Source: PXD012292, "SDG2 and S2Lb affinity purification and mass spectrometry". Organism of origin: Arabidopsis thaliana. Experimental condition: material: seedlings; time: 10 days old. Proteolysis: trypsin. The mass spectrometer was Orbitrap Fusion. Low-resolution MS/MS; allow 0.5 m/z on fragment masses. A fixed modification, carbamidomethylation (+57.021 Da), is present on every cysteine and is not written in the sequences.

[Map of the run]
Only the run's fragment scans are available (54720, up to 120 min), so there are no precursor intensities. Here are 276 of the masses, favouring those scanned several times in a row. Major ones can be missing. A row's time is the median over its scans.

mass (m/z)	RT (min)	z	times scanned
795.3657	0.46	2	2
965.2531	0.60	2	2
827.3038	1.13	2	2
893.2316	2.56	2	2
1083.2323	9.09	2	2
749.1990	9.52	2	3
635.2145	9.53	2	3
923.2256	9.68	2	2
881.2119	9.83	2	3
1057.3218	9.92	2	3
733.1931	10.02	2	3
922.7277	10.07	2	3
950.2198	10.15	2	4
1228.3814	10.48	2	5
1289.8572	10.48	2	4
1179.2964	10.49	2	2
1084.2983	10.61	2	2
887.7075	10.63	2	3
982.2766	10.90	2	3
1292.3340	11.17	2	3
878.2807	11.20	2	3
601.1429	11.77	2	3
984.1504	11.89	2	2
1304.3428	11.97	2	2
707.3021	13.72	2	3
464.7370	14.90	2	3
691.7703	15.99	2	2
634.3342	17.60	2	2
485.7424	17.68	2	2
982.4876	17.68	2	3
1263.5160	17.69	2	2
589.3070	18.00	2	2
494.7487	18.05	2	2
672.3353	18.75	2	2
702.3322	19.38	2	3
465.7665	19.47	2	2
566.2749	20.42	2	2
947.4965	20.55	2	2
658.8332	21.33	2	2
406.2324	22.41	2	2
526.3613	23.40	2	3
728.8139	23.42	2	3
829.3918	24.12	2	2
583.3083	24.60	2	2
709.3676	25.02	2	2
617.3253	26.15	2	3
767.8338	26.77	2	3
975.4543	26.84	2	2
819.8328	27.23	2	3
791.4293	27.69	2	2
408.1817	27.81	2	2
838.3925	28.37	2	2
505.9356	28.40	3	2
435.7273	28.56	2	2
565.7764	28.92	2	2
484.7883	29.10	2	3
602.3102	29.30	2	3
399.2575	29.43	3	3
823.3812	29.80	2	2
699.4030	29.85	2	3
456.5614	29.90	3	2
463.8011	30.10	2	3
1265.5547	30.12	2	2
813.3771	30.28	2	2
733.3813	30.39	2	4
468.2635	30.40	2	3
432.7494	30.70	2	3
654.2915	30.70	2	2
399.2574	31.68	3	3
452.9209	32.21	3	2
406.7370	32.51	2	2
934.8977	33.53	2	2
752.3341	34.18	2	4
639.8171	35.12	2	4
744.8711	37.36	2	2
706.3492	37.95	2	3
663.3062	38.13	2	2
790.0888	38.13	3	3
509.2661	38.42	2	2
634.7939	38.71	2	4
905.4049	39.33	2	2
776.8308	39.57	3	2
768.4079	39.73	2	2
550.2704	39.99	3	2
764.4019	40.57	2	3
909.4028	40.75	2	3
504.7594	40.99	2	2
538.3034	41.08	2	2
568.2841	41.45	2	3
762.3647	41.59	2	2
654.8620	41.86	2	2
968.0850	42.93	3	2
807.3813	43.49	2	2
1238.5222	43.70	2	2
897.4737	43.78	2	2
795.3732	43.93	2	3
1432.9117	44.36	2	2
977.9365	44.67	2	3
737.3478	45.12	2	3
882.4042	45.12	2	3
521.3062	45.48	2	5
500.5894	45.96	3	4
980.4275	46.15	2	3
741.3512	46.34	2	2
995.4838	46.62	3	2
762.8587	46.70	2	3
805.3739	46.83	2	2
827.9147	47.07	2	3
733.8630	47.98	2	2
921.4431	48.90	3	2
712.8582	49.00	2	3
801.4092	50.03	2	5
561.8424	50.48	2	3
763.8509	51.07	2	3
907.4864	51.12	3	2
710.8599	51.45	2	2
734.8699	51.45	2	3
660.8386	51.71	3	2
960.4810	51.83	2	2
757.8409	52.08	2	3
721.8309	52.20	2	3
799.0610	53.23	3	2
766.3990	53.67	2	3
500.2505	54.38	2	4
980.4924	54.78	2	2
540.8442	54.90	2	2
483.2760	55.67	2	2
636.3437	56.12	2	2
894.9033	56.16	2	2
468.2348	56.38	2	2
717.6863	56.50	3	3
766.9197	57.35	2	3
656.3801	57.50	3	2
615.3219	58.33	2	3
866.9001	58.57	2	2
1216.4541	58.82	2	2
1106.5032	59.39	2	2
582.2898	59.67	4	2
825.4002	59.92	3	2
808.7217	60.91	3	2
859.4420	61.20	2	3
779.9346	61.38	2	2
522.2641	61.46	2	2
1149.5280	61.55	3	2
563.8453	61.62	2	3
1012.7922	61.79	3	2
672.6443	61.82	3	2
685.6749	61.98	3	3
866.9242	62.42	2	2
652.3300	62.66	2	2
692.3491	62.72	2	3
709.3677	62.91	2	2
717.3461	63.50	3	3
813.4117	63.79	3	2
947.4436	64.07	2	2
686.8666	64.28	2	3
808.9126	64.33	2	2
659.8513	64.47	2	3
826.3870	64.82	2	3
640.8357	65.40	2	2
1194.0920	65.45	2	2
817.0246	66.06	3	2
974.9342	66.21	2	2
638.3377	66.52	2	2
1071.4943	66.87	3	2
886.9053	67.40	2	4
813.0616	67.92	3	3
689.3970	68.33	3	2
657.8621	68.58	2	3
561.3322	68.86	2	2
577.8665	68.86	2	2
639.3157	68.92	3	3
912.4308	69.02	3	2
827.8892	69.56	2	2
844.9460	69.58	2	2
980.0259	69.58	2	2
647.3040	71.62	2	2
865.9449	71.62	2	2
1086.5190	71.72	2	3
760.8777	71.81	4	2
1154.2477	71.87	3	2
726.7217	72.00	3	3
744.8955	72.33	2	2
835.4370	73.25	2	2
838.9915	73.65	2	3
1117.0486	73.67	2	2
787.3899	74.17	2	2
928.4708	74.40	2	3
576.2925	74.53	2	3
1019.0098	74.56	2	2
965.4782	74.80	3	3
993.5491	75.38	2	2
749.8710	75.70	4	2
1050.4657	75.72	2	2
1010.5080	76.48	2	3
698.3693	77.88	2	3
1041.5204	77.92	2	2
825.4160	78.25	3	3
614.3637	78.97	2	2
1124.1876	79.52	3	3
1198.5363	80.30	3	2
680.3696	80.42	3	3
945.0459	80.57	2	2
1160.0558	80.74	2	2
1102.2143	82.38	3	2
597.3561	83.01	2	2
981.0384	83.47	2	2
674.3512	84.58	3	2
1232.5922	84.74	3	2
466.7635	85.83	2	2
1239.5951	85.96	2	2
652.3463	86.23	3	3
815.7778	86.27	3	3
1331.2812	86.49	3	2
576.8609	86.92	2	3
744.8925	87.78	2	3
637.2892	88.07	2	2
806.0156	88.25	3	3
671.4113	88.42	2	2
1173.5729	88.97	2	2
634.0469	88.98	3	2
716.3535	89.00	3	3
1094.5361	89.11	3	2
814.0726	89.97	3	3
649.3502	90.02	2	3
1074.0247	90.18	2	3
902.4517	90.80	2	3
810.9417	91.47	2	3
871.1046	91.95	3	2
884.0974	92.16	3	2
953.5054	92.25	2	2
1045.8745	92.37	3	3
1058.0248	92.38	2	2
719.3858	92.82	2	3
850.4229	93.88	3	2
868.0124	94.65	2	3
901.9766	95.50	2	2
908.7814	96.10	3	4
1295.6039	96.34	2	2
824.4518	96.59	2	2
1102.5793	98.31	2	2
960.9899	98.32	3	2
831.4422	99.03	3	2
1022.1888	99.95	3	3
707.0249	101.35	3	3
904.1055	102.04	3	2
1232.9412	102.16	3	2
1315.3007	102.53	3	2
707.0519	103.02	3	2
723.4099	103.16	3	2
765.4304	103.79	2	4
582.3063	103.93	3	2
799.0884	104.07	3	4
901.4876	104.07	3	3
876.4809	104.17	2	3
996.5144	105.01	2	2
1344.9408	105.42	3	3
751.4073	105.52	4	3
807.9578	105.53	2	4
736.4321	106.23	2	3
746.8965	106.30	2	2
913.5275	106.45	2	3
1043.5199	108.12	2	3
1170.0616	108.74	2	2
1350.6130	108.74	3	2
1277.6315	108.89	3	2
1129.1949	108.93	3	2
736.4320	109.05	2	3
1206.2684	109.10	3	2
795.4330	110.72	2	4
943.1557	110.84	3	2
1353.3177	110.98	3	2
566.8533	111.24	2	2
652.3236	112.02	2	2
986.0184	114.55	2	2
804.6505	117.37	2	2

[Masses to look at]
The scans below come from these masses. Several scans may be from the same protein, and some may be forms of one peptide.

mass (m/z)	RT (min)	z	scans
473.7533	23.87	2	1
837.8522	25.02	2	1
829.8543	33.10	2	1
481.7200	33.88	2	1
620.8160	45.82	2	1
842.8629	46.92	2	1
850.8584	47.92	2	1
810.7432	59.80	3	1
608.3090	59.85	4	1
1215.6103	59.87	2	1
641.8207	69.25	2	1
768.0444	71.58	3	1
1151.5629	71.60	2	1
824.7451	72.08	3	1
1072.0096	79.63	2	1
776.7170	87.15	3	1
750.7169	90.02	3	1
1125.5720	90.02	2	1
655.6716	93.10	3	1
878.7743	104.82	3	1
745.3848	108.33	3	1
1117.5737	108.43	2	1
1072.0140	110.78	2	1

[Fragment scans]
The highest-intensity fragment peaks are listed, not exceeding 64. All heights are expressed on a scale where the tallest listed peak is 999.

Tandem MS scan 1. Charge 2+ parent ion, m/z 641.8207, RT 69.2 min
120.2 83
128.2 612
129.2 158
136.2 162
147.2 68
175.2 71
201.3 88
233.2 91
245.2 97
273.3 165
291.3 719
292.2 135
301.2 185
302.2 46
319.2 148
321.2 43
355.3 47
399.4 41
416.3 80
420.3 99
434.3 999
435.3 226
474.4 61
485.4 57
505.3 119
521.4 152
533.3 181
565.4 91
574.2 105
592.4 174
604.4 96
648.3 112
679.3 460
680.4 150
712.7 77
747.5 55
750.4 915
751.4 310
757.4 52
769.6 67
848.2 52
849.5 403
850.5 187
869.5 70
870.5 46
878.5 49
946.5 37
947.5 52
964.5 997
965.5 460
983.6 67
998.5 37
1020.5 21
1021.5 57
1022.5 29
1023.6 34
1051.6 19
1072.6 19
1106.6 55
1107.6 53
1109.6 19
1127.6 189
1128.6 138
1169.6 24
Interpreted peaks: 434.3 [b3], 964.5 [y9], 750.4 [y7], 291.3 [a2], 128.2 [a1], 965.5 [y9 isotope], 679.3 [y6], 849.5 [y8], 751.4 [y7 isotope], 435.3 [b3 isotope], 1127.6 [y10], 850.5 [y8 isotope], 301.2 [b2-H2O], 533.3 [b4], 592.4 [y5], 136.2 [Y immonium], 521.4 [y4], 680.4 [y6 isotope], 319.2 [b2], 1128.6 [y10 isotope], 505.3 [a4], 420.3 [y3], 604.4 [b5], 416.3 [b3-H2O or y8-H2O 2+], 147.2 [y1], 947.5 [y9-NH3], 946.5 [y9-H2O], 1023.6 [b9], 1109.6 [y10-H2O]
Peptide matches:
  [Acetyl]-LYDVASATCLK 0.75
  other 0.25
Source protein: Transducin/WD40 repeat-like superfamily protein (ULCS1, Q8RXD8), if the peptide is right

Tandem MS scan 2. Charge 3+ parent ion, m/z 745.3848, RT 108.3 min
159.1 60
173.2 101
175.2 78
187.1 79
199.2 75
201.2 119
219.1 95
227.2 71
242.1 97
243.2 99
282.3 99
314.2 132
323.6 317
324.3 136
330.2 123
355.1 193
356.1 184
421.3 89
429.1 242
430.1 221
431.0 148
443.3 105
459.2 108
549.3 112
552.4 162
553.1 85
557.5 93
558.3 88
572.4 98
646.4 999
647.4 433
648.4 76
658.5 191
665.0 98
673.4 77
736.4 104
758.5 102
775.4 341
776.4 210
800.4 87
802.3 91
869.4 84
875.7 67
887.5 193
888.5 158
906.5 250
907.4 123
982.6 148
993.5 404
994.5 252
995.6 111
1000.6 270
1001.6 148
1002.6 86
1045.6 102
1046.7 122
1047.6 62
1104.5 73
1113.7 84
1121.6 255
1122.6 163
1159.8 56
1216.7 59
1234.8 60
Interpreted peaks: 646.4 [y6], 647.4 [y6 isotope], 993.5 [y9], 775.4 [y7], 323.6 [y6 2+], 1000.6 [b9], 1121.6 [y10], 994.5 [y9 isotope], 906.5 [y8], 429.1 [b4], 776.4 [y7 isotope], 887.5 [b8], 1122.6 [y10 isotope], 552.4 [y10-H2O 2+], 982.6 [b9-H2O], 1001.6 [b9 isotope], 549.3 [y5], 758.5 [b7], 282.3 [b3-H2O], 665.0 [b12 2+], 557.5 [b10 2+], 421.3 [y3], 1113.7 [b10], 869.4 [b8-H2O], 187.1 [b2], 175.2 [y1], 1104.5 [y10-NH3], 159.1 [a2], 1234.8 [y11], 1216.7 [y11-H2O]
Peptide matches:
  VSLELSEEIIQSMEPGAVFR 0.99
Source protein: Transducin/WD40 repeat-like superfamily protein (ULCS1, Q8RXD8)

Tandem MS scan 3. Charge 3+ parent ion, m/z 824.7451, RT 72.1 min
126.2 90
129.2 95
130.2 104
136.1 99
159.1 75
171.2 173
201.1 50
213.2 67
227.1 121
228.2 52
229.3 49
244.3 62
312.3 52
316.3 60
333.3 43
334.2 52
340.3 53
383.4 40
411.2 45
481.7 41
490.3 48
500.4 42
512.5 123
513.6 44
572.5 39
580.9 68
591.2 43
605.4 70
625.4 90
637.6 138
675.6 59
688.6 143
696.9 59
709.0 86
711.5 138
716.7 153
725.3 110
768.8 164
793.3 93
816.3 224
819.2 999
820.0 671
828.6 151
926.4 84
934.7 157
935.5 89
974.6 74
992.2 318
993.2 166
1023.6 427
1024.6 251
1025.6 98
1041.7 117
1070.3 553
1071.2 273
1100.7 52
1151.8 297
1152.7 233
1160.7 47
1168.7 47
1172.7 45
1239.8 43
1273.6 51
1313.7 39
Interpreted peaks: 819.2 [precursor-H2O 3+], 1070.3 [y19 2+], 1023.6 [y9], 992.2 [y17 2+], 1151.8 [y20 2+], 1024.6 [y9 isotope], 171.2 [b1], 934.7 [y16 2+], 828.6 [y14 2+], 512.5 [y9 2+ or y4], 1041.7 [y18 2+], 725.3 [b12 2+], 136.1 [Y immonium], 625.4 [y5], 709.0 [b18 3+], 926.4 [y8], 605.4 [b5], 580.9 [y10 2+], 244.3 [y2-H2O], 316.3 [b2-H2O], 334.2 [b2], 490.3 [b4], 1160.7 [y10]
Peptide matches:
  [Acetyl]-KYGVDLVCFTSHPTTVIYSSR 0.80
  other 0.20
Source protein: Transducin/WD40 repeat-like superfamily protein (ULCS1, Q8RXD8), if the peptide is right

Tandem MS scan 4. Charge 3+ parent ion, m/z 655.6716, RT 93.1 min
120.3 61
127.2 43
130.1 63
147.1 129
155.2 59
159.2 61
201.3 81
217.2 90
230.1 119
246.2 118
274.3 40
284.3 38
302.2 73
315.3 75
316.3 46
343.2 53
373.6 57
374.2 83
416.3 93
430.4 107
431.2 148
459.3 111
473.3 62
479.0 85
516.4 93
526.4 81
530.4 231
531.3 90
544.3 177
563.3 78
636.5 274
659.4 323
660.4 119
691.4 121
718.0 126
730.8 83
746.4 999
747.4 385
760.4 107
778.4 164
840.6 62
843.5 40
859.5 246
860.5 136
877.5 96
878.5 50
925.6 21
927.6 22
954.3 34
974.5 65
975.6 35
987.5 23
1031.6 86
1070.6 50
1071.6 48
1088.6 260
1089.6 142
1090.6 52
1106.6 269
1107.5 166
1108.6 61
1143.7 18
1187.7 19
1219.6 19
Interpreted peaks: 746.4 [y7], 747.4 [y7 isotope], 659.4 [y6], 1106.6 [b11], 1088.6 [y11], 859.5 [y8 or b8-H2O], 530.4 [y5], 544.3 [b5], 1107.5 [b11 isotope], 778.4 [b7], 431.2 [b4], 1089.6 [y11 isotope], 147.1 [y1], 691.4 [b6], 230.1 [y4 2+], 660.4 [y6 isotope], 246.2 [y2], 459.3 [y4], 760.4 [b7-H2O], 430.4 [y8 2+], 877.5 [b8], 516.4 [y10 2+], 531.3 [y5 isotope], 1031.6 [y10], 526.4 [b5-H2O], 302.2 [b3], 974.5 [y9], 130.1 [y1-NH3], 155.2 [b2], 1070.6 [y11-H2O], 878.5 [b8 isotope], 127.2 [a2], 274.3 [a3], 975.6 [y9 isotope], 1219.6 [b12], 1187.7 [y12]
Peptide matches:
  GPFEIFSVGGDLSEANVVK 0.99
Source protein: Transducin/WD40 repeat-like superfamily protein (ULCS1, Q8RXD8)

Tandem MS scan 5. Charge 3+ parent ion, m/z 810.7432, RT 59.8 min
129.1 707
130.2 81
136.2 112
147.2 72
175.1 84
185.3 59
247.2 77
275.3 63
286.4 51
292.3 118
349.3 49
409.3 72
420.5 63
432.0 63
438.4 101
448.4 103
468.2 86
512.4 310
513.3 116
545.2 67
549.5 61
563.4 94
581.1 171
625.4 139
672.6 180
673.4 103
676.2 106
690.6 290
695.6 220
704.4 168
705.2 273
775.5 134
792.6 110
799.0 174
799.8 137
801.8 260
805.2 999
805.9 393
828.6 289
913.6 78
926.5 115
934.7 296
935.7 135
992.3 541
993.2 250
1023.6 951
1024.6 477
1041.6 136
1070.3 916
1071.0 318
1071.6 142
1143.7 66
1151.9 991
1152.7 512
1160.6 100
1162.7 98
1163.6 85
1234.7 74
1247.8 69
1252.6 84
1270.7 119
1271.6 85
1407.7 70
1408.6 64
Interpreted peaks: 805.2 [precursor-H2O 3+], 1151.9 [y20 2+], 1023.6 [y9], 1070.3 [y19 2+], 992.3 [y17 2+], 1024.6 [y9 isotope], 512.4 [y4], 934.7 [y16 2+], 828.6 [y14 2+], 695.6 [b12-H2O 2+], 581.1 [y10 2+], 704.4 [b12 2+], 625.4 [y5], 1041.6 [y18 2+ or b18 2+], 775.5 [b7], 1270.7 [b11], 292.3 [b2], 513.3 [y4 isotope], 926.5 [y8], 136.2 [Y immonium], 676.2 [b6], 448.4 [b4], 1160.6 [y10], 563.4 [b5], 468.2 [b8 2+], 1271.6 [b11 isotope], 1252.6 [b11-H2O], 175.1 [y1], 1407.7 [b12], 1247.8 [y11], 545.2 [b5-H2O], 1408.6 [b12 isotope], 420.5 [a4], 275.3 [b2-NH3]
Peptide matches:
  KYGVDLVCFTSHPTTVIYSSR 0.99
Source protein: Transducin/WD40 repeat-like superfamily protein (ULCS1, Q8RXD8)

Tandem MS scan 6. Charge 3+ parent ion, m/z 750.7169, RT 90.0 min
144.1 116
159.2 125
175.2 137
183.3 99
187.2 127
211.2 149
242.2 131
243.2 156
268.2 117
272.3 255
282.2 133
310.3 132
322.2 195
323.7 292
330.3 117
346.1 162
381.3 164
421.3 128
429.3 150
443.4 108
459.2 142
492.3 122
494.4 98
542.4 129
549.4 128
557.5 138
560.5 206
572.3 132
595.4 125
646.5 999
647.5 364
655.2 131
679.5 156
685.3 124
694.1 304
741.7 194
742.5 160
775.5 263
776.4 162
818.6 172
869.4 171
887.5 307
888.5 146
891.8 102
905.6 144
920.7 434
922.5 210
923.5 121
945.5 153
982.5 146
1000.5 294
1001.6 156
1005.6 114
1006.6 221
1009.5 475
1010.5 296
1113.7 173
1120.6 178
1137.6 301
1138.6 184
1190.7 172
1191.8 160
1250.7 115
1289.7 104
Relative to scan 2, the neutral mass is about 16.00 Da heavier. Shared peaks include scan 2's b9, b10, b10 2+, y1, y3, y5, y6 and y7. Shifted by that mass: scan 2's y8 to 922.5, y9 to 1009.5, y10 to 1137.6, y11 to 1250.7.
Interpreted peaks: 646.5 [y6], 1009.5 [y9], 647.5 [y6 isotope], 887.5 [b8], 1137.6 [y10], 1010.5 [y9 isotope], 1000.5 [b9], 775.5 [y7], 922.5 [y8], 560.5 [y10-H2O 2+], 322.2 [y2], 1138.6 [y10 isotope], 1113.7 [b10], 869.4 [b8-H2O], 776.4 [y7 isotope], 1001.6 [b9 isotope], 429.3 [b4], 211.2 [y3 2+], 888.5 [b8 isotope], 557.5 [b10 2+], 175.2 [y1], 282.2 [b3-H2O], 542.4 [b5], 421.3 [y3], 549.4 [y5], 187.2 [b2], 159.2 [a2], 492.3 [y4], 923.5 [y8 isotope], 1250.7 [y11]
Peptide matches:
  VSLELSEEIIQSM[Oxidation]EPGAVFR 0.99
Source protein: Transducin/WD40 repeat-like superfamily protein (ULCS1, Q8RXD8)

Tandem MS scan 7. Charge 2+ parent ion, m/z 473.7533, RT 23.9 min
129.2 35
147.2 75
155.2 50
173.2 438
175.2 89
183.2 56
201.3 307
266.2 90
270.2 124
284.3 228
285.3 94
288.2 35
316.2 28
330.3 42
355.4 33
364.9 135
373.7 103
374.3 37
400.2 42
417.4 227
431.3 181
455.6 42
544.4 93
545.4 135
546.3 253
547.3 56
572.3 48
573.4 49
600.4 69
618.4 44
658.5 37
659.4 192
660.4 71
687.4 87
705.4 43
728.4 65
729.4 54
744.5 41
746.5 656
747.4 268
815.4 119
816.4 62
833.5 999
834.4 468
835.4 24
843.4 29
Interpreted peaks: 833.5 [y7], 746.5 [y6], 834.4 [y7 isotope], 173.2 [a2], 201.3 [b2], 747.4 [y6 isotope], 546.3 [y4], 284.3 [y2], 417.4 [y7 2+], 659.4 [y5], 431.3 [y3], 364.9 [y6-H2O 2+], 270.2 [b3-H2O], 373.7 [y6 2+], 266.2 [y2-H2O], 147.2 [y1], 660.4 [y5 isotope], 728.4 [y6-H2O], 183.2 [b2-H2O], 547.3 [y4 isotope], 330.3 [y5 2+], 129.2 [y1-H2O], 288.2 [b3]
Peptide matches:
  ISSIDFHK 0.99
Source protein: Transducin/WD40 repeat-like superfamily protein (ULCS1, Q8RXD8)

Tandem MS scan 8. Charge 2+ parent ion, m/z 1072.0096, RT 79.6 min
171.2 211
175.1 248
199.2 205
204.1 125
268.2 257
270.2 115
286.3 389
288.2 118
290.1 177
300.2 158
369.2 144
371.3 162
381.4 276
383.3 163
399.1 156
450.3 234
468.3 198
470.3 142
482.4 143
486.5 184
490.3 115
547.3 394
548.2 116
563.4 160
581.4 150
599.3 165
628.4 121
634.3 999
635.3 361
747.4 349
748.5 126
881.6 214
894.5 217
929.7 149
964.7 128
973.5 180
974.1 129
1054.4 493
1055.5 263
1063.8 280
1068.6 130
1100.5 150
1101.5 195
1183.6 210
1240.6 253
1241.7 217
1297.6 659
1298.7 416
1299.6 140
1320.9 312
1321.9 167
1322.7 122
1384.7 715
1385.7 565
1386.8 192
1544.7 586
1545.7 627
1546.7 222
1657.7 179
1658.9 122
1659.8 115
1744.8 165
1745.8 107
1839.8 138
Interpreted peaks: 634.3 [y6], 1384.7 [y13], 1297.6 [y12], 1545.7 [y14 isotope], 1544.7 [y14], 1385.7 [y13 isotope], 1054.4 [y9], 1298.7 [y12 isotope], 547.3 [y5], 286.3 [b3], 635.3 [y6 isotope], 747.4 [y7], 381.4 [b4-H2O], 1055.5 [y9 isotope], 268.2 [b3-H2O], 1240.6 [y11], 175.1 [y1], 1241.7 [y11 isotope], 894.5 [y8], 171.2 [a2], 1183.6 [y10], 199.2 [b2], 468.3 [b5-H2O], 486.5 [b5], 1657.7 [y15], 290.1 [y2], 1744.8 [y16], 599.3 [b6], 371.3 [a4], 399.1 [b4], 581.4 [b6-H2O], 929.7 [y17 2+], 1839.8 [y17-H2O], 748.5 [y7 isotope], 1658.9 [y15 isotope], 548.2 [y5 isotope], 490.3 [y4], 1745.8 [y16 isotope]
Peptide matches:
  VVSLSLCSGGECFISGSLDR 0.99
Source protein: Transducin/WD40 repeat-like superfamily protein (ULCS1, Q8RXD8)

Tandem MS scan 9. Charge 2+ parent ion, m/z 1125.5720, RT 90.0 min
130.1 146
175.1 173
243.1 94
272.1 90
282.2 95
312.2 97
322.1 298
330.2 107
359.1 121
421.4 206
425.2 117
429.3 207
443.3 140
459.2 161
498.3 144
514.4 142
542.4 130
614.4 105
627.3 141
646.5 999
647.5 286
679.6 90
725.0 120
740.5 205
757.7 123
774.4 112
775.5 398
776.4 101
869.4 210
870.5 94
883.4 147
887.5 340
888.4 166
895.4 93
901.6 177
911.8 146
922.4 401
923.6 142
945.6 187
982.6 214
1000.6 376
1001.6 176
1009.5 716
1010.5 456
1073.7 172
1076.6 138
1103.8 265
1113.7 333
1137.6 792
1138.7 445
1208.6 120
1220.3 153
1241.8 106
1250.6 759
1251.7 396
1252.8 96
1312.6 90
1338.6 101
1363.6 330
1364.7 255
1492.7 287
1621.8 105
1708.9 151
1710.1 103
The same neutral mass as scan 6, at another charge and at about the same time. Shared peaks include that scan's y2, y3, y6, y7, y8, y9, y10 and y11.
Interpreted peaks: 646.5 [y6], 1137.6 [y10], 1250.6 [y11], 1009.5 [y9], 1010.5 [y9 isotope], 1138.7 [y10 isotope], 922.4 [y8], 775.5 [y7], 1251.7 [y11 isotope], 1000.6 [b9], 887.5 [b8], 1113.7 [b10], 1363.6 [y12], 322.1 [y2], 1492.7 [y13], 647.5 [y6 isotope], 1364.7 [y12 isotope], 982.6 [b9-H2O], 869.4 [b8-H2O], 429.3 [b4], 421.4 [y3], 740.5 [b7-H2O], 1001.6 [b9 isotope], 175.1 [y1], 888.4 [b8 isotope], 1708.9 [y15], 911.8 [y16 2+], 923.6 [y8 isotope], 514.4 [a5], 542.4 [b5], 1241.8 [b11], 1621.8 [y14], 1710.1 [y15 isotope], 776.4 [y7 isotope], 282.2 [b3-H2O], 870.5 [b8-H2O isotope], 272.1 [a3]
Peptide matches:
  VSLELSEEIIQSM[Oxidation]EPGAVFR 0.99
Source protein: Transducin/WD40 repeat-like superfamily protein (ULCS1, Q8RXD8)

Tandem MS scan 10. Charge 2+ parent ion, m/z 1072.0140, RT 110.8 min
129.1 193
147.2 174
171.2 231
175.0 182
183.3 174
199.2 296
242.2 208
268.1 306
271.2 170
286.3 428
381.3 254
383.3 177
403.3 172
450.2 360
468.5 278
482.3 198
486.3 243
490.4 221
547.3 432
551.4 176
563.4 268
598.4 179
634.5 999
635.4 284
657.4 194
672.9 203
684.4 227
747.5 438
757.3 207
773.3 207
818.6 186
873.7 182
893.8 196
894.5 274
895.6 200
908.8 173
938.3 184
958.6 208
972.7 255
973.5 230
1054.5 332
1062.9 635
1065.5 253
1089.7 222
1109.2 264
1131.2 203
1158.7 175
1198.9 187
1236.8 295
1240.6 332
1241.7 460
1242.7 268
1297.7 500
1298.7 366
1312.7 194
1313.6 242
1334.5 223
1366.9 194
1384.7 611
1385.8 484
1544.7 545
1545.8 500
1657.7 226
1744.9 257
The same precursor as scan 8, but 31 min later. Shared peaks include scan 8's y8, y9, y11, y12, y13, y14, y15 and y16.
Interpreted peaks: 634.5 [y6], 1062.9 [precursor-H2O 2+], 1384.7 [y13], 1544.7 [y14], 1545.8 [y14 isotope], 1297.7 [y12], 1385.8 [y13 isotope], 747.5 [y7], 547.3 [y5], 286.3 [b3], 1298.7 [y12 isotope], 1054.5 [y9], 1240.6 [y11], 199.2 [b2], 635.4 [y6 isotope], 894.5 [y8], 1744.9 [y16], 381.3 [b4-H2O], 486.3 [b5], 171.2 [a2], 1657.7 [y15], 1089.7 [b11], 490.4 [y4], 895.6 [y8 isotope], 175.0 [y1], 403.3 [y3]
Peptide matches:
  VVSLSLCSGGECFISGSLDR 0.99
Source protein: Transducin/WD40 repeat-like superfamily protein (ULCS1, Q8RXD8)

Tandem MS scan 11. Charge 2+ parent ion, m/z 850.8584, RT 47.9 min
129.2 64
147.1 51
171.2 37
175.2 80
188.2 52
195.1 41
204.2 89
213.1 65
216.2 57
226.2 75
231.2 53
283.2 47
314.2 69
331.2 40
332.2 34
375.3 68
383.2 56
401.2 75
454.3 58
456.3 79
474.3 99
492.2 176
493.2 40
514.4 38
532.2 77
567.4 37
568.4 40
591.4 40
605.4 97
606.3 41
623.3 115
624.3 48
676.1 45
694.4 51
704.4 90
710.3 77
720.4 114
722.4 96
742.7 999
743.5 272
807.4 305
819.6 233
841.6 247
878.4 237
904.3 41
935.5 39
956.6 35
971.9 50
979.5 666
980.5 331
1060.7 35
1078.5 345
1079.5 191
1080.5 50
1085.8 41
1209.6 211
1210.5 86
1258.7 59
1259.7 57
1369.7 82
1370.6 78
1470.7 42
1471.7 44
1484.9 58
Interpreted peaks: 979.5 [y9], 1078.5 [y10], 980.5 [y9 isotope], 807.4 [y7], 841.6 [precursor-H2O 2+], 878.4 [y8], 1209.6 [y11], 1079.5 [y10 isotope], 492.2 [b4], 623.3 [b5], 720.4 [y6], 474.3 [b4-H2O], 605.4 [y5], 722.4 [b6], 704.4 [b6-H2O], 1210.5 [y11 isotope], 1369.7 [y12], 175.2 [y1], 1370.6 [y12 isotope], 314.2 [b3-H2O], 375.3 [y3], 213.1 [b2-H2O], 231.2 [b2], 694.4 [a6], 624.3 [b5 isotope], 1471.7 [y13 isotope], 1470.7 [y13], 606.3 [y5 isotope], 493.2 [b4 isotope], 332.2 [b3]
Peptide matches:
  [Acetyl]-TSTCMVTASDDDSIR 0.85
  other 0.15
Source protein: Transducin/WD40 repeat-like superfamily protein (ULCS1, Q8RXD8)

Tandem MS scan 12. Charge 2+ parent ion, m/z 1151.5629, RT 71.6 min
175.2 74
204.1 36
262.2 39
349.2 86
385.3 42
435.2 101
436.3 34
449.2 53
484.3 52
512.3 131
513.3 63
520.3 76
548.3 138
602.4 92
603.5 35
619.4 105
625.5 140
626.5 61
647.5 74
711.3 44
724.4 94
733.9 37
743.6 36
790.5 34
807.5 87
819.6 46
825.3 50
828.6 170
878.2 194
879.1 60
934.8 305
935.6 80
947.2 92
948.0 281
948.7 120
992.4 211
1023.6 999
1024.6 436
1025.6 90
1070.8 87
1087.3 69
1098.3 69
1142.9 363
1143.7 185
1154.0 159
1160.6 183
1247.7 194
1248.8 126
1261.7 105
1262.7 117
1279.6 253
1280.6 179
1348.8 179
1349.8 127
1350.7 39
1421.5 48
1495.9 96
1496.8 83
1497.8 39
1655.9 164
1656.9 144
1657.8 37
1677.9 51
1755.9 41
Against scan 5, this peptide measures about 128.10 Da lighter. Recurring here: scan 5's y4, y5, y9, y10, y11, y14 2+, y16 2+ and y17 2+. Moved by the same mass: that scan's b5 to 435.2 (b4 here), b6 to 548.3 (b5 here), b7 to 647.5 (b6 here), b12 to 1279.6 (b11 here).
Interpreted peaks: 1023.6 [y9], 1024.6 [y9 isotope], 1142.9 [precursor-H2O 2+], 934.8 [y16 2+], 1279.6 [b11], 992.4 [y17 2+], 1247.7 [y11], 878.2 [y15 2+], 1160.6 [y10], 1280.6 [b11 isotope], 1348.8 [y12], 828.6 [y14 2+], 1655.9 [y14], 1656.9 [y14 isotope], 625.5 [y5], 548.3 [b5], 512.3 [y4], 1349.8 [y12 isotope], 1248.8 [y11 isotope], 1262.7 [b11-NH3], 619.4 [a6], 1261.7 [b11-H2O], 435.2 [b4], 1495.9 [y13], 724.4 [y6], 807.5 [y7-H2O or b7], 349.2 [y3], 1496.8 [y13 isotope], 520.3 [a5], 175.2 [y1], 647.5 [b6], 626.5 [y5 isotope], 1677.9 [b15], 819.6 [y14-H2O 2+], 262.2 [y2], 436.3 [b4 isotope]
Peptide matches:
  YGVDLVCFTSHPTTVIYSSR 0.99
Source protein: Transducin/WD40 repeat-like superfamily protein (ULCS1, Q8RXD8)

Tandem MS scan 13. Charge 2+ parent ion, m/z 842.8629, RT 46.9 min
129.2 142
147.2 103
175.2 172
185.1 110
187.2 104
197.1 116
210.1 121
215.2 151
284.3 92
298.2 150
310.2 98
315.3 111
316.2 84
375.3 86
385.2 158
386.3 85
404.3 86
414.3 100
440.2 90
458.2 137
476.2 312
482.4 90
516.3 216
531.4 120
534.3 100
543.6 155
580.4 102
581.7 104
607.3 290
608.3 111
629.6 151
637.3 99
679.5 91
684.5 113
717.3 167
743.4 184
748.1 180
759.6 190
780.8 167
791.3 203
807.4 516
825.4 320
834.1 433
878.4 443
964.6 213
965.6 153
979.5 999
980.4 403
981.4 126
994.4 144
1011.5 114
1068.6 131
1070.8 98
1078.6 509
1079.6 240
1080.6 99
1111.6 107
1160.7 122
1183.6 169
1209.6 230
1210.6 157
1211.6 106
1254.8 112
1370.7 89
Relative to scan 11, this peptide measures about 15.99 Da lighter. Shared peaks include scan 11's y1, y3, y7, y8, y9, y10 and y11. Shifted by that mass: scan 11's b2 to 215.2, b3 to 316.2, b4 to 476.2, b5 to 607.3.
Interpreted peaks: 979.5 [y9], 807.4 [y7], 1078.6 [y10], 878.4 [y8], 834.1 [precursor-H2O 2+], 980.4 [y9 isotope], 476.2 [b4], 607.3 [b5], 1079.6 [y10 isotope], 1209.6 [y11], 175.2 [y1], 1210.6 [y11 isotope], 215.2 [b2], 298.2 [b3-H2O], 458.2 [b4-H2O], 197.1 [b2-H2O], 608.3 [b5 isotope], 187.2 [a2], 404.3 [y7 2+], 375.3 [y3], 316.2 [b3]
Peptide matches:
  [Delta:H(2)C(2)]-TSTCMVTASDDDSIR 0.85
  other 0.15
Source protein: Transducin/WD40 repeat-like superfamily protein (ULCS1, Q8RXD8)

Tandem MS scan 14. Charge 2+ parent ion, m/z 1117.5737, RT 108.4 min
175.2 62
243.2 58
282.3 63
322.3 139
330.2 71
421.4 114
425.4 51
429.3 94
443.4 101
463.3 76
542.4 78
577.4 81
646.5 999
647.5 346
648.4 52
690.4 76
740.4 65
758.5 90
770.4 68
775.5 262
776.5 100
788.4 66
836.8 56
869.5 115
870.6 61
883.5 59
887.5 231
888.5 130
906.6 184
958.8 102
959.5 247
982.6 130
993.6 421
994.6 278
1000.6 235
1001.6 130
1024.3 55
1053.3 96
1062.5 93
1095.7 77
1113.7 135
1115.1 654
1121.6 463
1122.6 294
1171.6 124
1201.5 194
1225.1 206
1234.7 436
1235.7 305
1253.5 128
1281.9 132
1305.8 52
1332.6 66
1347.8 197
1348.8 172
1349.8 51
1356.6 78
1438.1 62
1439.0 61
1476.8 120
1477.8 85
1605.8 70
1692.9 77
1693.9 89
The same neutral mass as scan 2, in a different charge state and at about the same time. Recurring here: scan 2's y1, y3, y6, y7, y8, y9, y10 and y11.
Interpreted peaks: 646.5 [y6], 1121.6 [y10], 1234.7 [y11], 993.6 [y9], 647.5 [y6 isotope], 1235.7 [y11 isotope], 1122.6 [y10 isotope], 994.6 [y9 isotope], 775.5 [y7], 1000.6 [b9], 887.5 [b8], 1347.8 [y12], 906.6 [y8], 1348.8 [y12 isotope], 322.3 [y2], 1113.7 [b10], 888.5 [b8 isotope], 1001.6 [b9 isotope], 982.6 [b9-H2O], 1476.8 [y13], 869.5 [b8-H2O], 421.4 [y3], 776.5 [y7 isotope], 429.3 [b4], 758.5 [b7], 1693.9 [y15 isotope], 1477.8 [y13 isotope], 542.4 [b5], 1095.7 [b10-H2O], 1692.9 [y15], 1605.8 [y14], 740.4 [b7-H2O], 282.3 [b3-H2O], 175.2 [y1], 870.6 [b8-H2O isotope]
Peptide matches:
  VSLELSEEIIQSMEPGAVFR 0.99
Source protein: Transducin/WD40 repeat-like superfamily protein (ULCS1, Q8RXD8)

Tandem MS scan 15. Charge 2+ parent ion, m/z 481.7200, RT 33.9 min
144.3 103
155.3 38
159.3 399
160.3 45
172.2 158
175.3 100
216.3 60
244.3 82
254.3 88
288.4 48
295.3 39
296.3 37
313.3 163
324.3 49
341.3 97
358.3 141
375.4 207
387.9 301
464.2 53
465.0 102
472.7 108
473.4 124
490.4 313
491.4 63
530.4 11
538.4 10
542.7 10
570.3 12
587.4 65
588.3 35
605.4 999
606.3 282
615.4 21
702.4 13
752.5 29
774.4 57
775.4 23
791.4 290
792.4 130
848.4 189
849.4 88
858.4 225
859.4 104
Interpreted peaks: 605.4 [y5], 159.3 [W immonium], 490.4 [y4], 791.4 [y6], 606.3 [y5 isotope], 375.4 [y3], 848.4 [y7], 172.2 [b2], 358.3 [b3], 792.4 [y6 isotope], 472.7 [precursor-H2O 2+], 144.3 [a2], 175.3 [y1], 341.3 [b3-NH3], 849.4 [y7 isotope], 587.4 [y5-H2O], 491.4 [y4 isotope], 774.4 [y6-NH3], 288.4 [y2], 155.3 [b2-NH3], 775.4 [y6-NH3 isotope], 570.3 [b5-H2O]
Peptide matches:
  NGWDDSLR 0.99
Source protein: Transducin/WD40 repeat-like superfamily protein (ULCS1, Q8RXD8)

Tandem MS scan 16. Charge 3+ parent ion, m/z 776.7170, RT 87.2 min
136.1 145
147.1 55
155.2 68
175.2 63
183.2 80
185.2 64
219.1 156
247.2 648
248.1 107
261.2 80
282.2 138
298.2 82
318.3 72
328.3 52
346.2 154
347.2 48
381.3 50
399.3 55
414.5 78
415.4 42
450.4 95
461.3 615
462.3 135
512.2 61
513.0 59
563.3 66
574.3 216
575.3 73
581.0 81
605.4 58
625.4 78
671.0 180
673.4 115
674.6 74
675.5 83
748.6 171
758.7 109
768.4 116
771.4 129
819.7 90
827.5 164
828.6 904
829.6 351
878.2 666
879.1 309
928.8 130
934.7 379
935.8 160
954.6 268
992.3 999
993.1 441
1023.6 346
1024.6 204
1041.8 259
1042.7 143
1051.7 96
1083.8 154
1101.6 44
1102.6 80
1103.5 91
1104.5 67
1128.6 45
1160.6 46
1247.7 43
Against scan 12, this peptide measures about 26.02 Da heavier. Recurring here: that scan's y5, y9, y10, y11, y14 2+, y15 2+, y16 2+ and y17 2+. Moved by the same mass: that scan's b4 to 461.3, b5 to 574.3, b6 to 673.4.
Interpreted peaks: 992.3 [y17 2+], 828.6 [y14 2+], 878.2 [y15 2+], 247.2 [b2], 461.3 [b4], 934.7 [y16 2+], 1023.6 [y9], 1041.8 [y18 2+], 574.3 [b5], 1024.6 [y9 isotope], 748.6 [y13 2+], 219.1 [a2], 346.2 [b3], 136.1 [Y immonium], 462.3 [b4 isotope], 673.4 [b6], 450.4 [y12 3+], 581.0 [y10 2+], 625.4 [y5], 575.3 [b5 isotope], 318.3 [a3], 328.3 [b3-H2O], 1160.6 [y10], 1247.7 [y11]
Peptide matches:
  [Delta:H(2)C(2)]-YGVDLVCFTSHPTTVIYSSR 0.90
Source protein: Transducin/WD40 repeat-like superfamily protein (ULCS1, Q8RXD8)

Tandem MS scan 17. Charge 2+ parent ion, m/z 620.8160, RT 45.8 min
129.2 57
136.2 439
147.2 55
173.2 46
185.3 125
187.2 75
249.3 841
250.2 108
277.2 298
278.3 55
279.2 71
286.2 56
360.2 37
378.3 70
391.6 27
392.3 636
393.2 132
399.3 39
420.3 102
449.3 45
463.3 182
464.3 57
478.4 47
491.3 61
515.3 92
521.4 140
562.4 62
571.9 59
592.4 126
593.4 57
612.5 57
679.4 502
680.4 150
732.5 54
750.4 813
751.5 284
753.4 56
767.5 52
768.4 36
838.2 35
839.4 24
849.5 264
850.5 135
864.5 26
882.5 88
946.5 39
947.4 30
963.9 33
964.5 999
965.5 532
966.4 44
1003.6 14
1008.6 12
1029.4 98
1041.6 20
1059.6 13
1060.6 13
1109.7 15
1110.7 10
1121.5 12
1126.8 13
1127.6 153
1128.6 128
Interpreted peaks: 964.5 [y9], 249.3 [a2], 750.4 [y7], 392.3 [b3], 965.5 [y9 isotope], 679.4 [y6], 136.2 [Y immonium], 277.2 [b2], 751.5 [y7 isotope], 849.5 [y8], 463.3 [a4], 1127.6 [y10], 680.4 [y6 isotope], 521.4 [y4], 850.5 [y8 isotope], 393.2 [b3 isotope], 1128.6 [y10 isotope], 592.4 [y5], 420.3 [y3], 562.4 [b5], 491.3 [b4], 593.4 [y5 isotope], 129.2 [y1-H2O], 147.2 [y1], 732.5 [y7-H2O], 946.5 [y9-H2O], 1109.7 [y10-H2O]
Peptide matches:
  LYDVASATCLK 0.99
Source protein: Transducin/WD40 repeat-like superfamily protein (ULCS1, Q8RXD8)

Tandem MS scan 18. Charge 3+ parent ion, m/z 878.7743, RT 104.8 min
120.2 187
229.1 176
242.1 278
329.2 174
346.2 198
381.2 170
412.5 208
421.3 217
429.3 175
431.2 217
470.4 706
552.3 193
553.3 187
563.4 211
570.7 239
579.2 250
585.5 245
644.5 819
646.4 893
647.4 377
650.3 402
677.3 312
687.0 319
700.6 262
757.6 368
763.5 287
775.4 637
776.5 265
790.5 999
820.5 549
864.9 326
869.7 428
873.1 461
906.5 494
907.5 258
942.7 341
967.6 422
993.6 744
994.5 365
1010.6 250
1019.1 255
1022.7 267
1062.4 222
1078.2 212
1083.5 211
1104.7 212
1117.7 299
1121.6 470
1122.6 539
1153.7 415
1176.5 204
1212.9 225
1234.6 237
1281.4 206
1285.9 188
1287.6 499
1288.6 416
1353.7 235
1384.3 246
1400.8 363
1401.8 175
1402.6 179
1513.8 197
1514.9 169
Compared with scan 14, this peptide measures about 400.17 Da heavier. Shared peaks include scan 14's y3, y6, y7, y8, y9, y10 and y11. Moved by the same mass: that scan's b5 to 942.7 (b8 here), b8 to 1287.6 (b11 here), b9 to 1400.8 (b12 here), b10 to 1513.8 (b13 here).
Interpreted peaks: 646.4 [y6], 644.5 [b11 2+], 993.6 [y9], 775.4 [y7], 1287.6 [b11], 906.5 [y8], 1121.6 [y10], 873.1 [precursor-H2O 3+], 1288.6 [b11 isotope], 647.4 [y6 isotope], 757.6 [b13 2+], 994.5 [y9 isotope], 1400.8 [b12], 942.7 [b8], 864.9 [b15 2+], 1117.7 [y20 2+], 776.5 [y7 isotope], 907.5 [y8 isotope], 1234.6 [y11], 421.3 [y3], 1513.8 [b13], 120.2 [F immonium], 1401.8 [b12 isotope], 1514.9 [b13 isotope]
Peptide matches:
  EDRVSLELSEEIIQSMEPGAVFR 0.99
Source protein: Transducin/WD40 repeat-like superfamily protein (ULCS1, Q8RXD8)

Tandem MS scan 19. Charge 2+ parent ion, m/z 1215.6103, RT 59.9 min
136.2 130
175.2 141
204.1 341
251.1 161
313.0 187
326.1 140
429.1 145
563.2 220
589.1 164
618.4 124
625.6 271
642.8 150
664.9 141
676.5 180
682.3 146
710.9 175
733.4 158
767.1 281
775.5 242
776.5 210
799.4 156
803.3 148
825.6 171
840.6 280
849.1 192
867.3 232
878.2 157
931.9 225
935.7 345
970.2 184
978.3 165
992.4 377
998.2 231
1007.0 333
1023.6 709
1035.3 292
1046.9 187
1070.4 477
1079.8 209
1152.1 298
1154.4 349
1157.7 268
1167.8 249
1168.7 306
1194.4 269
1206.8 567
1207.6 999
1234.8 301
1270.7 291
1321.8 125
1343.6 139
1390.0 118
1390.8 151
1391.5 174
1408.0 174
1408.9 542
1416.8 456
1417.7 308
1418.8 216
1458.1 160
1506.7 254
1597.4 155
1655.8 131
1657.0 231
The same neutral mass as scan 5, at another charge and at about the same time. Recurring here: that scan's b5, b6, b7, b11, y1, y9, y17 2+ and y19 2+.
Interpreted peaks: 1023.6 [y9], 1206.8 [precursor-H2O 2+], 1070.4 [y19 2+], 992.4 [y17 2+], 935.7 [b8], 1270.7 [b11], 775.5 [b7], 563.2 [b5], 676.5 [b6], 825.6 [y7], 878.2 [y15 2+], 1390.8 [b12-NH3], 175.2 [y1], 1655.8 [y14], 136.2 [Y immonium]
Peptide matches:
  KYGVDLVCFTSHPTTVIYSSR 0.99
Source protein: Transducin/WD40 repeat-like superfamily protein (ULCS1, Q8RXD8)

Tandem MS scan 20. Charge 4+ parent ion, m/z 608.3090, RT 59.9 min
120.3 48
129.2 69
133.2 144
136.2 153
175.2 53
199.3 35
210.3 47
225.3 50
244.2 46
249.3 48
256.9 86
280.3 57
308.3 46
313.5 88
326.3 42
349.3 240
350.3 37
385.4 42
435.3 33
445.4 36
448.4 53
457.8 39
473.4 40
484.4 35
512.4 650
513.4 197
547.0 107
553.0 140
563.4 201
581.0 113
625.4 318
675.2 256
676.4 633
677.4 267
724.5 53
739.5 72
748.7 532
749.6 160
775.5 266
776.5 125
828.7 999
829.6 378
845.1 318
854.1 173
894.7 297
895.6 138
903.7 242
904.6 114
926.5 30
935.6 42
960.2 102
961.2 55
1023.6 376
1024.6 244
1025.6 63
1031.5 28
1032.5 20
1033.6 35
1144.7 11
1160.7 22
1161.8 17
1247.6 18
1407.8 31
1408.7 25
Same neutral mass as scan 19, in a different charge state and at about the same time. Recurring here: that scan's b5, b6, b7, b8 and y9.
Interpreted peaks: 828.7 [y14 2+], 512.4 [y4], 676.4 [b6], 748.7 [y13 2+], 1023.6 [y9], 625.4 [y5], 845.1 [b15-H2O 2+], 894.7 [b16-H2O 2+], 677.4 [b6 isotope], 775.5 [b7], 675.2 [y12 2+], 1024.6 [y9 isotope], 903.7 [b16 2+], 349.3 [y3 or b3], 563.4 [b5], 513.4 [y4 isotope], 854.1 [b15 2+], 136.2 [Y immonium], 553.0 [y14 3+], 776.5 [b7 isotope], 581.0 [y10 2+], 960.2 [b17 2+], 313.5 [y5 2+], 256.9 [y4 2+], 739.5 [y13-H2O 2+], 448.4 [b4], 724.5 [y6], 120.3 [F immonium], 244.2 [y2-H2O], 935.6 [b8], 1407.8 [b12], 926.5 [y8], 1408.7 [b12 isotope], 1160.7 [y10], 1247.6 [y11], 1161.8 [y10 isotope]
Peptide matches:
  KYGVDLVCFTSHPTTVIYSSR 0.99
Source protein: Transducin/WD40 repeat-like superfamily protein (ULCS1, Q8RXD8)

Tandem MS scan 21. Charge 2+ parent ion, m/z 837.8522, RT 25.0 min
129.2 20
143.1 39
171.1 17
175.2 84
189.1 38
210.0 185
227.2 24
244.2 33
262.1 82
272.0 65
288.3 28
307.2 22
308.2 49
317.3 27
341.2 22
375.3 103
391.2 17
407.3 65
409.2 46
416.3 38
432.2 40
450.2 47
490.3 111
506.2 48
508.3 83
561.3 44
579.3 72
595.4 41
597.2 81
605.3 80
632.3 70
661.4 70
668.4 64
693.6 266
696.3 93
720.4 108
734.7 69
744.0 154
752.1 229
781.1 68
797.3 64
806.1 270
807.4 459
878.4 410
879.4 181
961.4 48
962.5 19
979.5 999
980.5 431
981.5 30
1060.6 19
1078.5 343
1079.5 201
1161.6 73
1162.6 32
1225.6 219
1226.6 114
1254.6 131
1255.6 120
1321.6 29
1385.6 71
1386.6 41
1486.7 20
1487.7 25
Relative to scan 13, the neutral mass is about 10.02 Da lighter. Shared peaks include that scan's y1, y3, y7, y8, y9 and y10. Shifted by that mass: scan 13's b5 to 597.2.
Interpreted peaks: 979.5 [y9], 807.4 [y7], 980.5 [y9 isotope], 878.4 [y8], 1078.5 [y10], 693.6 [y12 2+], 1225.6 [y11], 1079.5 [y10 isotope], 879.4 [y8 isotope], 744.0 [y13 2+], 1226.6 [y11 isotope], 490.3 [y4], 720.4 [y6], 375.3 [y3], 696.3 [b6], 175.2 [y1], 262.1 [a3], 597.2 [b5], 605.3 [y5], 579.3 [b5-H2O], 1385.6 [y12], 272.0 [b3-H2O], 797.3 [b7], 668.4 [a6], 961.4 [y9-H2O], 450.2 [b4], 1386.6 [y12 isotope], 432.2 [b4-H2O], 189.1 [b2], 288.3 [y2], 1486.7 [y13], 1060.6 [y10-H2O], 171.1 [b2-H2O]
Peptide matches:
  TSTCM[Oxidation]VTASDDDSIR 0.99
Source protein: Transducin/WD40 repeat-like superfamily protein (ULCS1, Q8RXD8)

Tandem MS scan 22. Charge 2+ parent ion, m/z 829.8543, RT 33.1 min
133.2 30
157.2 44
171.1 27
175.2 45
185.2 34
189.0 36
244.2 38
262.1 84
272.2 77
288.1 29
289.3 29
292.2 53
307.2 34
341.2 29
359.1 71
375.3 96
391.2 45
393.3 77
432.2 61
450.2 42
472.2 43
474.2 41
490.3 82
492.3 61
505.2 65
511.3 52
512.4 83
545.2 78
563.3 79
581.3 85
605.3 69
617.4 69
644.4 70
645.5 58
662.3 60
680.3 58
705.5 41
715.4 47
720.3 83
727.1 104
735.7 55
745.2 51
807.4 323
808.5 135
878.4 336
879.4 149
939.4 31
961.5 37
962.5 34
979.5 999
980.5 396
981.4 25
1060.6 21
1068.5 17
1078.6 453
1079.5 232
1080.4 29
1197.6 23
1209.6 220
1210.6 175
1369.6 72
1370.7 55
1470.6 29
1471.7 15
Against scan 21, the neutral mass is about 16.00 Da lighter. The peaks in common include that scan's y3, y4, y5, y6, y7, y8, y9 and y10. Shifted by that mass: that scan's b5 to 581.3, b6 to 680.3, y11 to 1209.6, y12 to 1369.6, y13 to 1470.6.
Interpreted peaks: 979.5 [y9], 1078.6 [y10], 980.5 [y9 isotope], 878.4 [y8], 807.4 [y7], 1079.5 [y10 isotope], 1209.6 [y11], 1210.6 [y11 isotope], 879.4 [y8 isotope], 808.5 [y7 isotope], 727.1 [y13-H2O 2+], 375.3 [y3], 581.3 [b5], 262.1 [a3], 720.3 [y6], 490.3 [y4], 563.3 [b5-H2O], 272.2 [b3-H2O], 1369.6 [y12], 605.3 [y5], 432.2 [b4-H2O], 662.3 [b6-H2O], 680.3 [b6], 1370.7 [y12 isotope], 175.2 [y1], 157.2 [y1-H2O], 472.2 [y4-H2O], 450.2 [b4], 961.5 [y9-H2O], 189.0 [b2], 939.4 [b9], 288.1 [y2], 1470.6 [y13], 171.1 [b2-H2O], 1060.6 [y10-H2O], 1471.7 [y13 isotope]
Peptide matches:
  TSTCMVTASDDDSIR 0.99
Source protein: Transducin/WD40 repeat-like superfamily protein (ULCS1, Q8RXD8)

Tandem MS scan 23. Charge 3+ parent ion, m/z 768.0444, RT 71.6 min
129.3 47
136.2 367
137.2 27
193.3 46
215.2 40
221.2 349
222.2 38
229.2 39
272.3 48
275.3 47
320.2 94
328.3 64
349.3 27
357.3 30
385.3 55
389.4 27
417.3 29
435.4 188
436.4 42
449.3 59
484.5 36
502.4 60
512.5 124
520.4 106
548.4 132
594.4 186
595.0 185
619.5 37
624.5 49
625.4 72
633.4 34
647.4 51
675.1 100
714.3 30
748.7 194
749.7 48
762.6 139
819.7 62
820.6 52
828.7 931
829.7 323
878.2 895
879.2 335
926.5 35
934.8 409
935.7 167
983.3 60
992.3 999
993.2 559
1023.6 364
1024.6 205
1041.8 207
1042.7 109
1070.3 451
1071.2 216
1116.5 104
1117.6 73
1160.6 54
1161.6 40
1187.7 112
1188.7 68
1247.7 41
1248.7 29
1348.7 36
The same neutral mass as scan 12, in a different charge state and at about the same time. Shared peaks include that scan's y5, y9, y10, y11, y14 2+, y15 2+, y16 2+ and y17 2+.
Interpreted peaks: 992.3 [y17 2+], 828.7 [y14 2+], 878.2 [y15 2+], 1070.3 [y19 2+], 934.8 [y16 2+], 136.2 [Y immonium], 1023.6 [y9], 221.2 [b2], 1041.8 [y18 2+], 1024.6 [y9 isotope], 748.7 [y13 2+], 435.4 [b4], 548.4 [b5], 512.5 [y4 or y9 2+], 520.4 [a5], 675.1 [y12 2+], 320.2 [b3], 625.4 [y5], 819.7 [y14-H2O 2+], 983.3 [y17-H2O 2+], 1160.6 [y10], 647.4 [b6], 624.5 [y11 2+], 193.3 [a2], 436.4 [b4 isotope], 1247.7 [y11], 1161.6 [y10 isotope], 619.5 [a6], 417.3 [b4-H2O], 1248.7 [y11 isotope], 349.3 [y3]
Peptide matches:
  YGVDLVCFTSHPTTVIYSSR 0.99
Source protein: Transducin/WD40 repeat-like superfamily protein (ULCS1, Q8RXD8)

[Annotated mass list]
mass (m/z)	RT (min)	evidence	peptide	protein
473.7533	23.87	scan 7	ISSIDFHK	ULCS1
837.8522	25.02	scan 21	TSTCM[Oxidation]VTASDDDSIR	ULCS1
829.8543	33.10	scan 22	TSTCMVTASDDDSIR	ULCS1
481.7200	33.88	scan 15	NGWDDSLR	ULCS1
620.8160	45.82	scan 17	LYDVASATCLK	ULCS1
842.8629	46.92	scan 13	[Delta:H(2)C(2)]-TSTCMVTASDDDSIR	ULCS1
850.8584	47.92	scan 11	[Acetyl]-TSTCMVTASDDDSIR	ULCS1
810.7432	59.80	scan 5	KYGVDLVCFTSHPTTVIYSSR	ULCS1
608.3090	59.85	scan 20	KYGVDLVCFTSHPTTVIYSSR	ULCS1
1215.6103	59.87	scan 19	KYGVDLVCFTSHPTTVIYSSR	ULCS1
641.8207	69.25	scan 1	[Acetyl]-LYDVASATCLK (uncertain)	ULCS1, if the peptide is right
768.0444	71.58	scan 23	YGVDLVCFTSHPTTVIYSSR	ULCS1
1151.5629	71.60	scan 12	YGVDLVCFTSHPTTVIYSSR	ULCS1
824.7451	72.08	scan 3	[Acetyl]-KYGVDLVCFTSHPTTVIYSSR (uncertain)	ULCS1, if the peptide is right
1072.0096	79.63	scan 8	VVSLSLCSGGECFISGSLDR	ULCS1
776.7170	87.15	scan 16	[Delta:H(2)C(2)]-YGVDLVCFTSHPTTVIYSSR	ULCS1
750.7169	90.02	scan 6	VSLELSEEIIQSM[Oxidation]EPGAVFR	ULCS1
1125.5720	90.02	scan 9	VSLELSEEIIQSM[Oxidation]EPGAVFR	ULCS1
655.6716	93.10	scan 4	GPFEIFSVGGDLSEANVVK	ULCS1
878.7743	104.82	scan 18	EDRVSLELSEEIIQSMEPGAVFR	ULCS1
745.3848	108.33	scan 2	VSLELSEEIIQSMEPGAVFR	ULCS1
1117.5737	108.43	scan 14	VSLELSEEIIQSMEPGAVFR	ULCS1
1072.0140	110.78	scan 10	VVSLSLCSGGECFISGSLDR	ULCS1

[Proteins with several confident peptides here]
- Scans 2, 4, 5, 6, 7, 8, 9, 10, 11, 12, 13, 14, 15, 16, 17, 18, 19, 20, 21, 22 and 23: 10 peptides of Transducin/WD40 repeat-like superfamily protein (ULCS1, Q8RXD8). These scans cover residues 8-30, 36-69, 75-103, 123-142 and 194-212 of its 331 residues. Scans 1 and 3 may belong here too.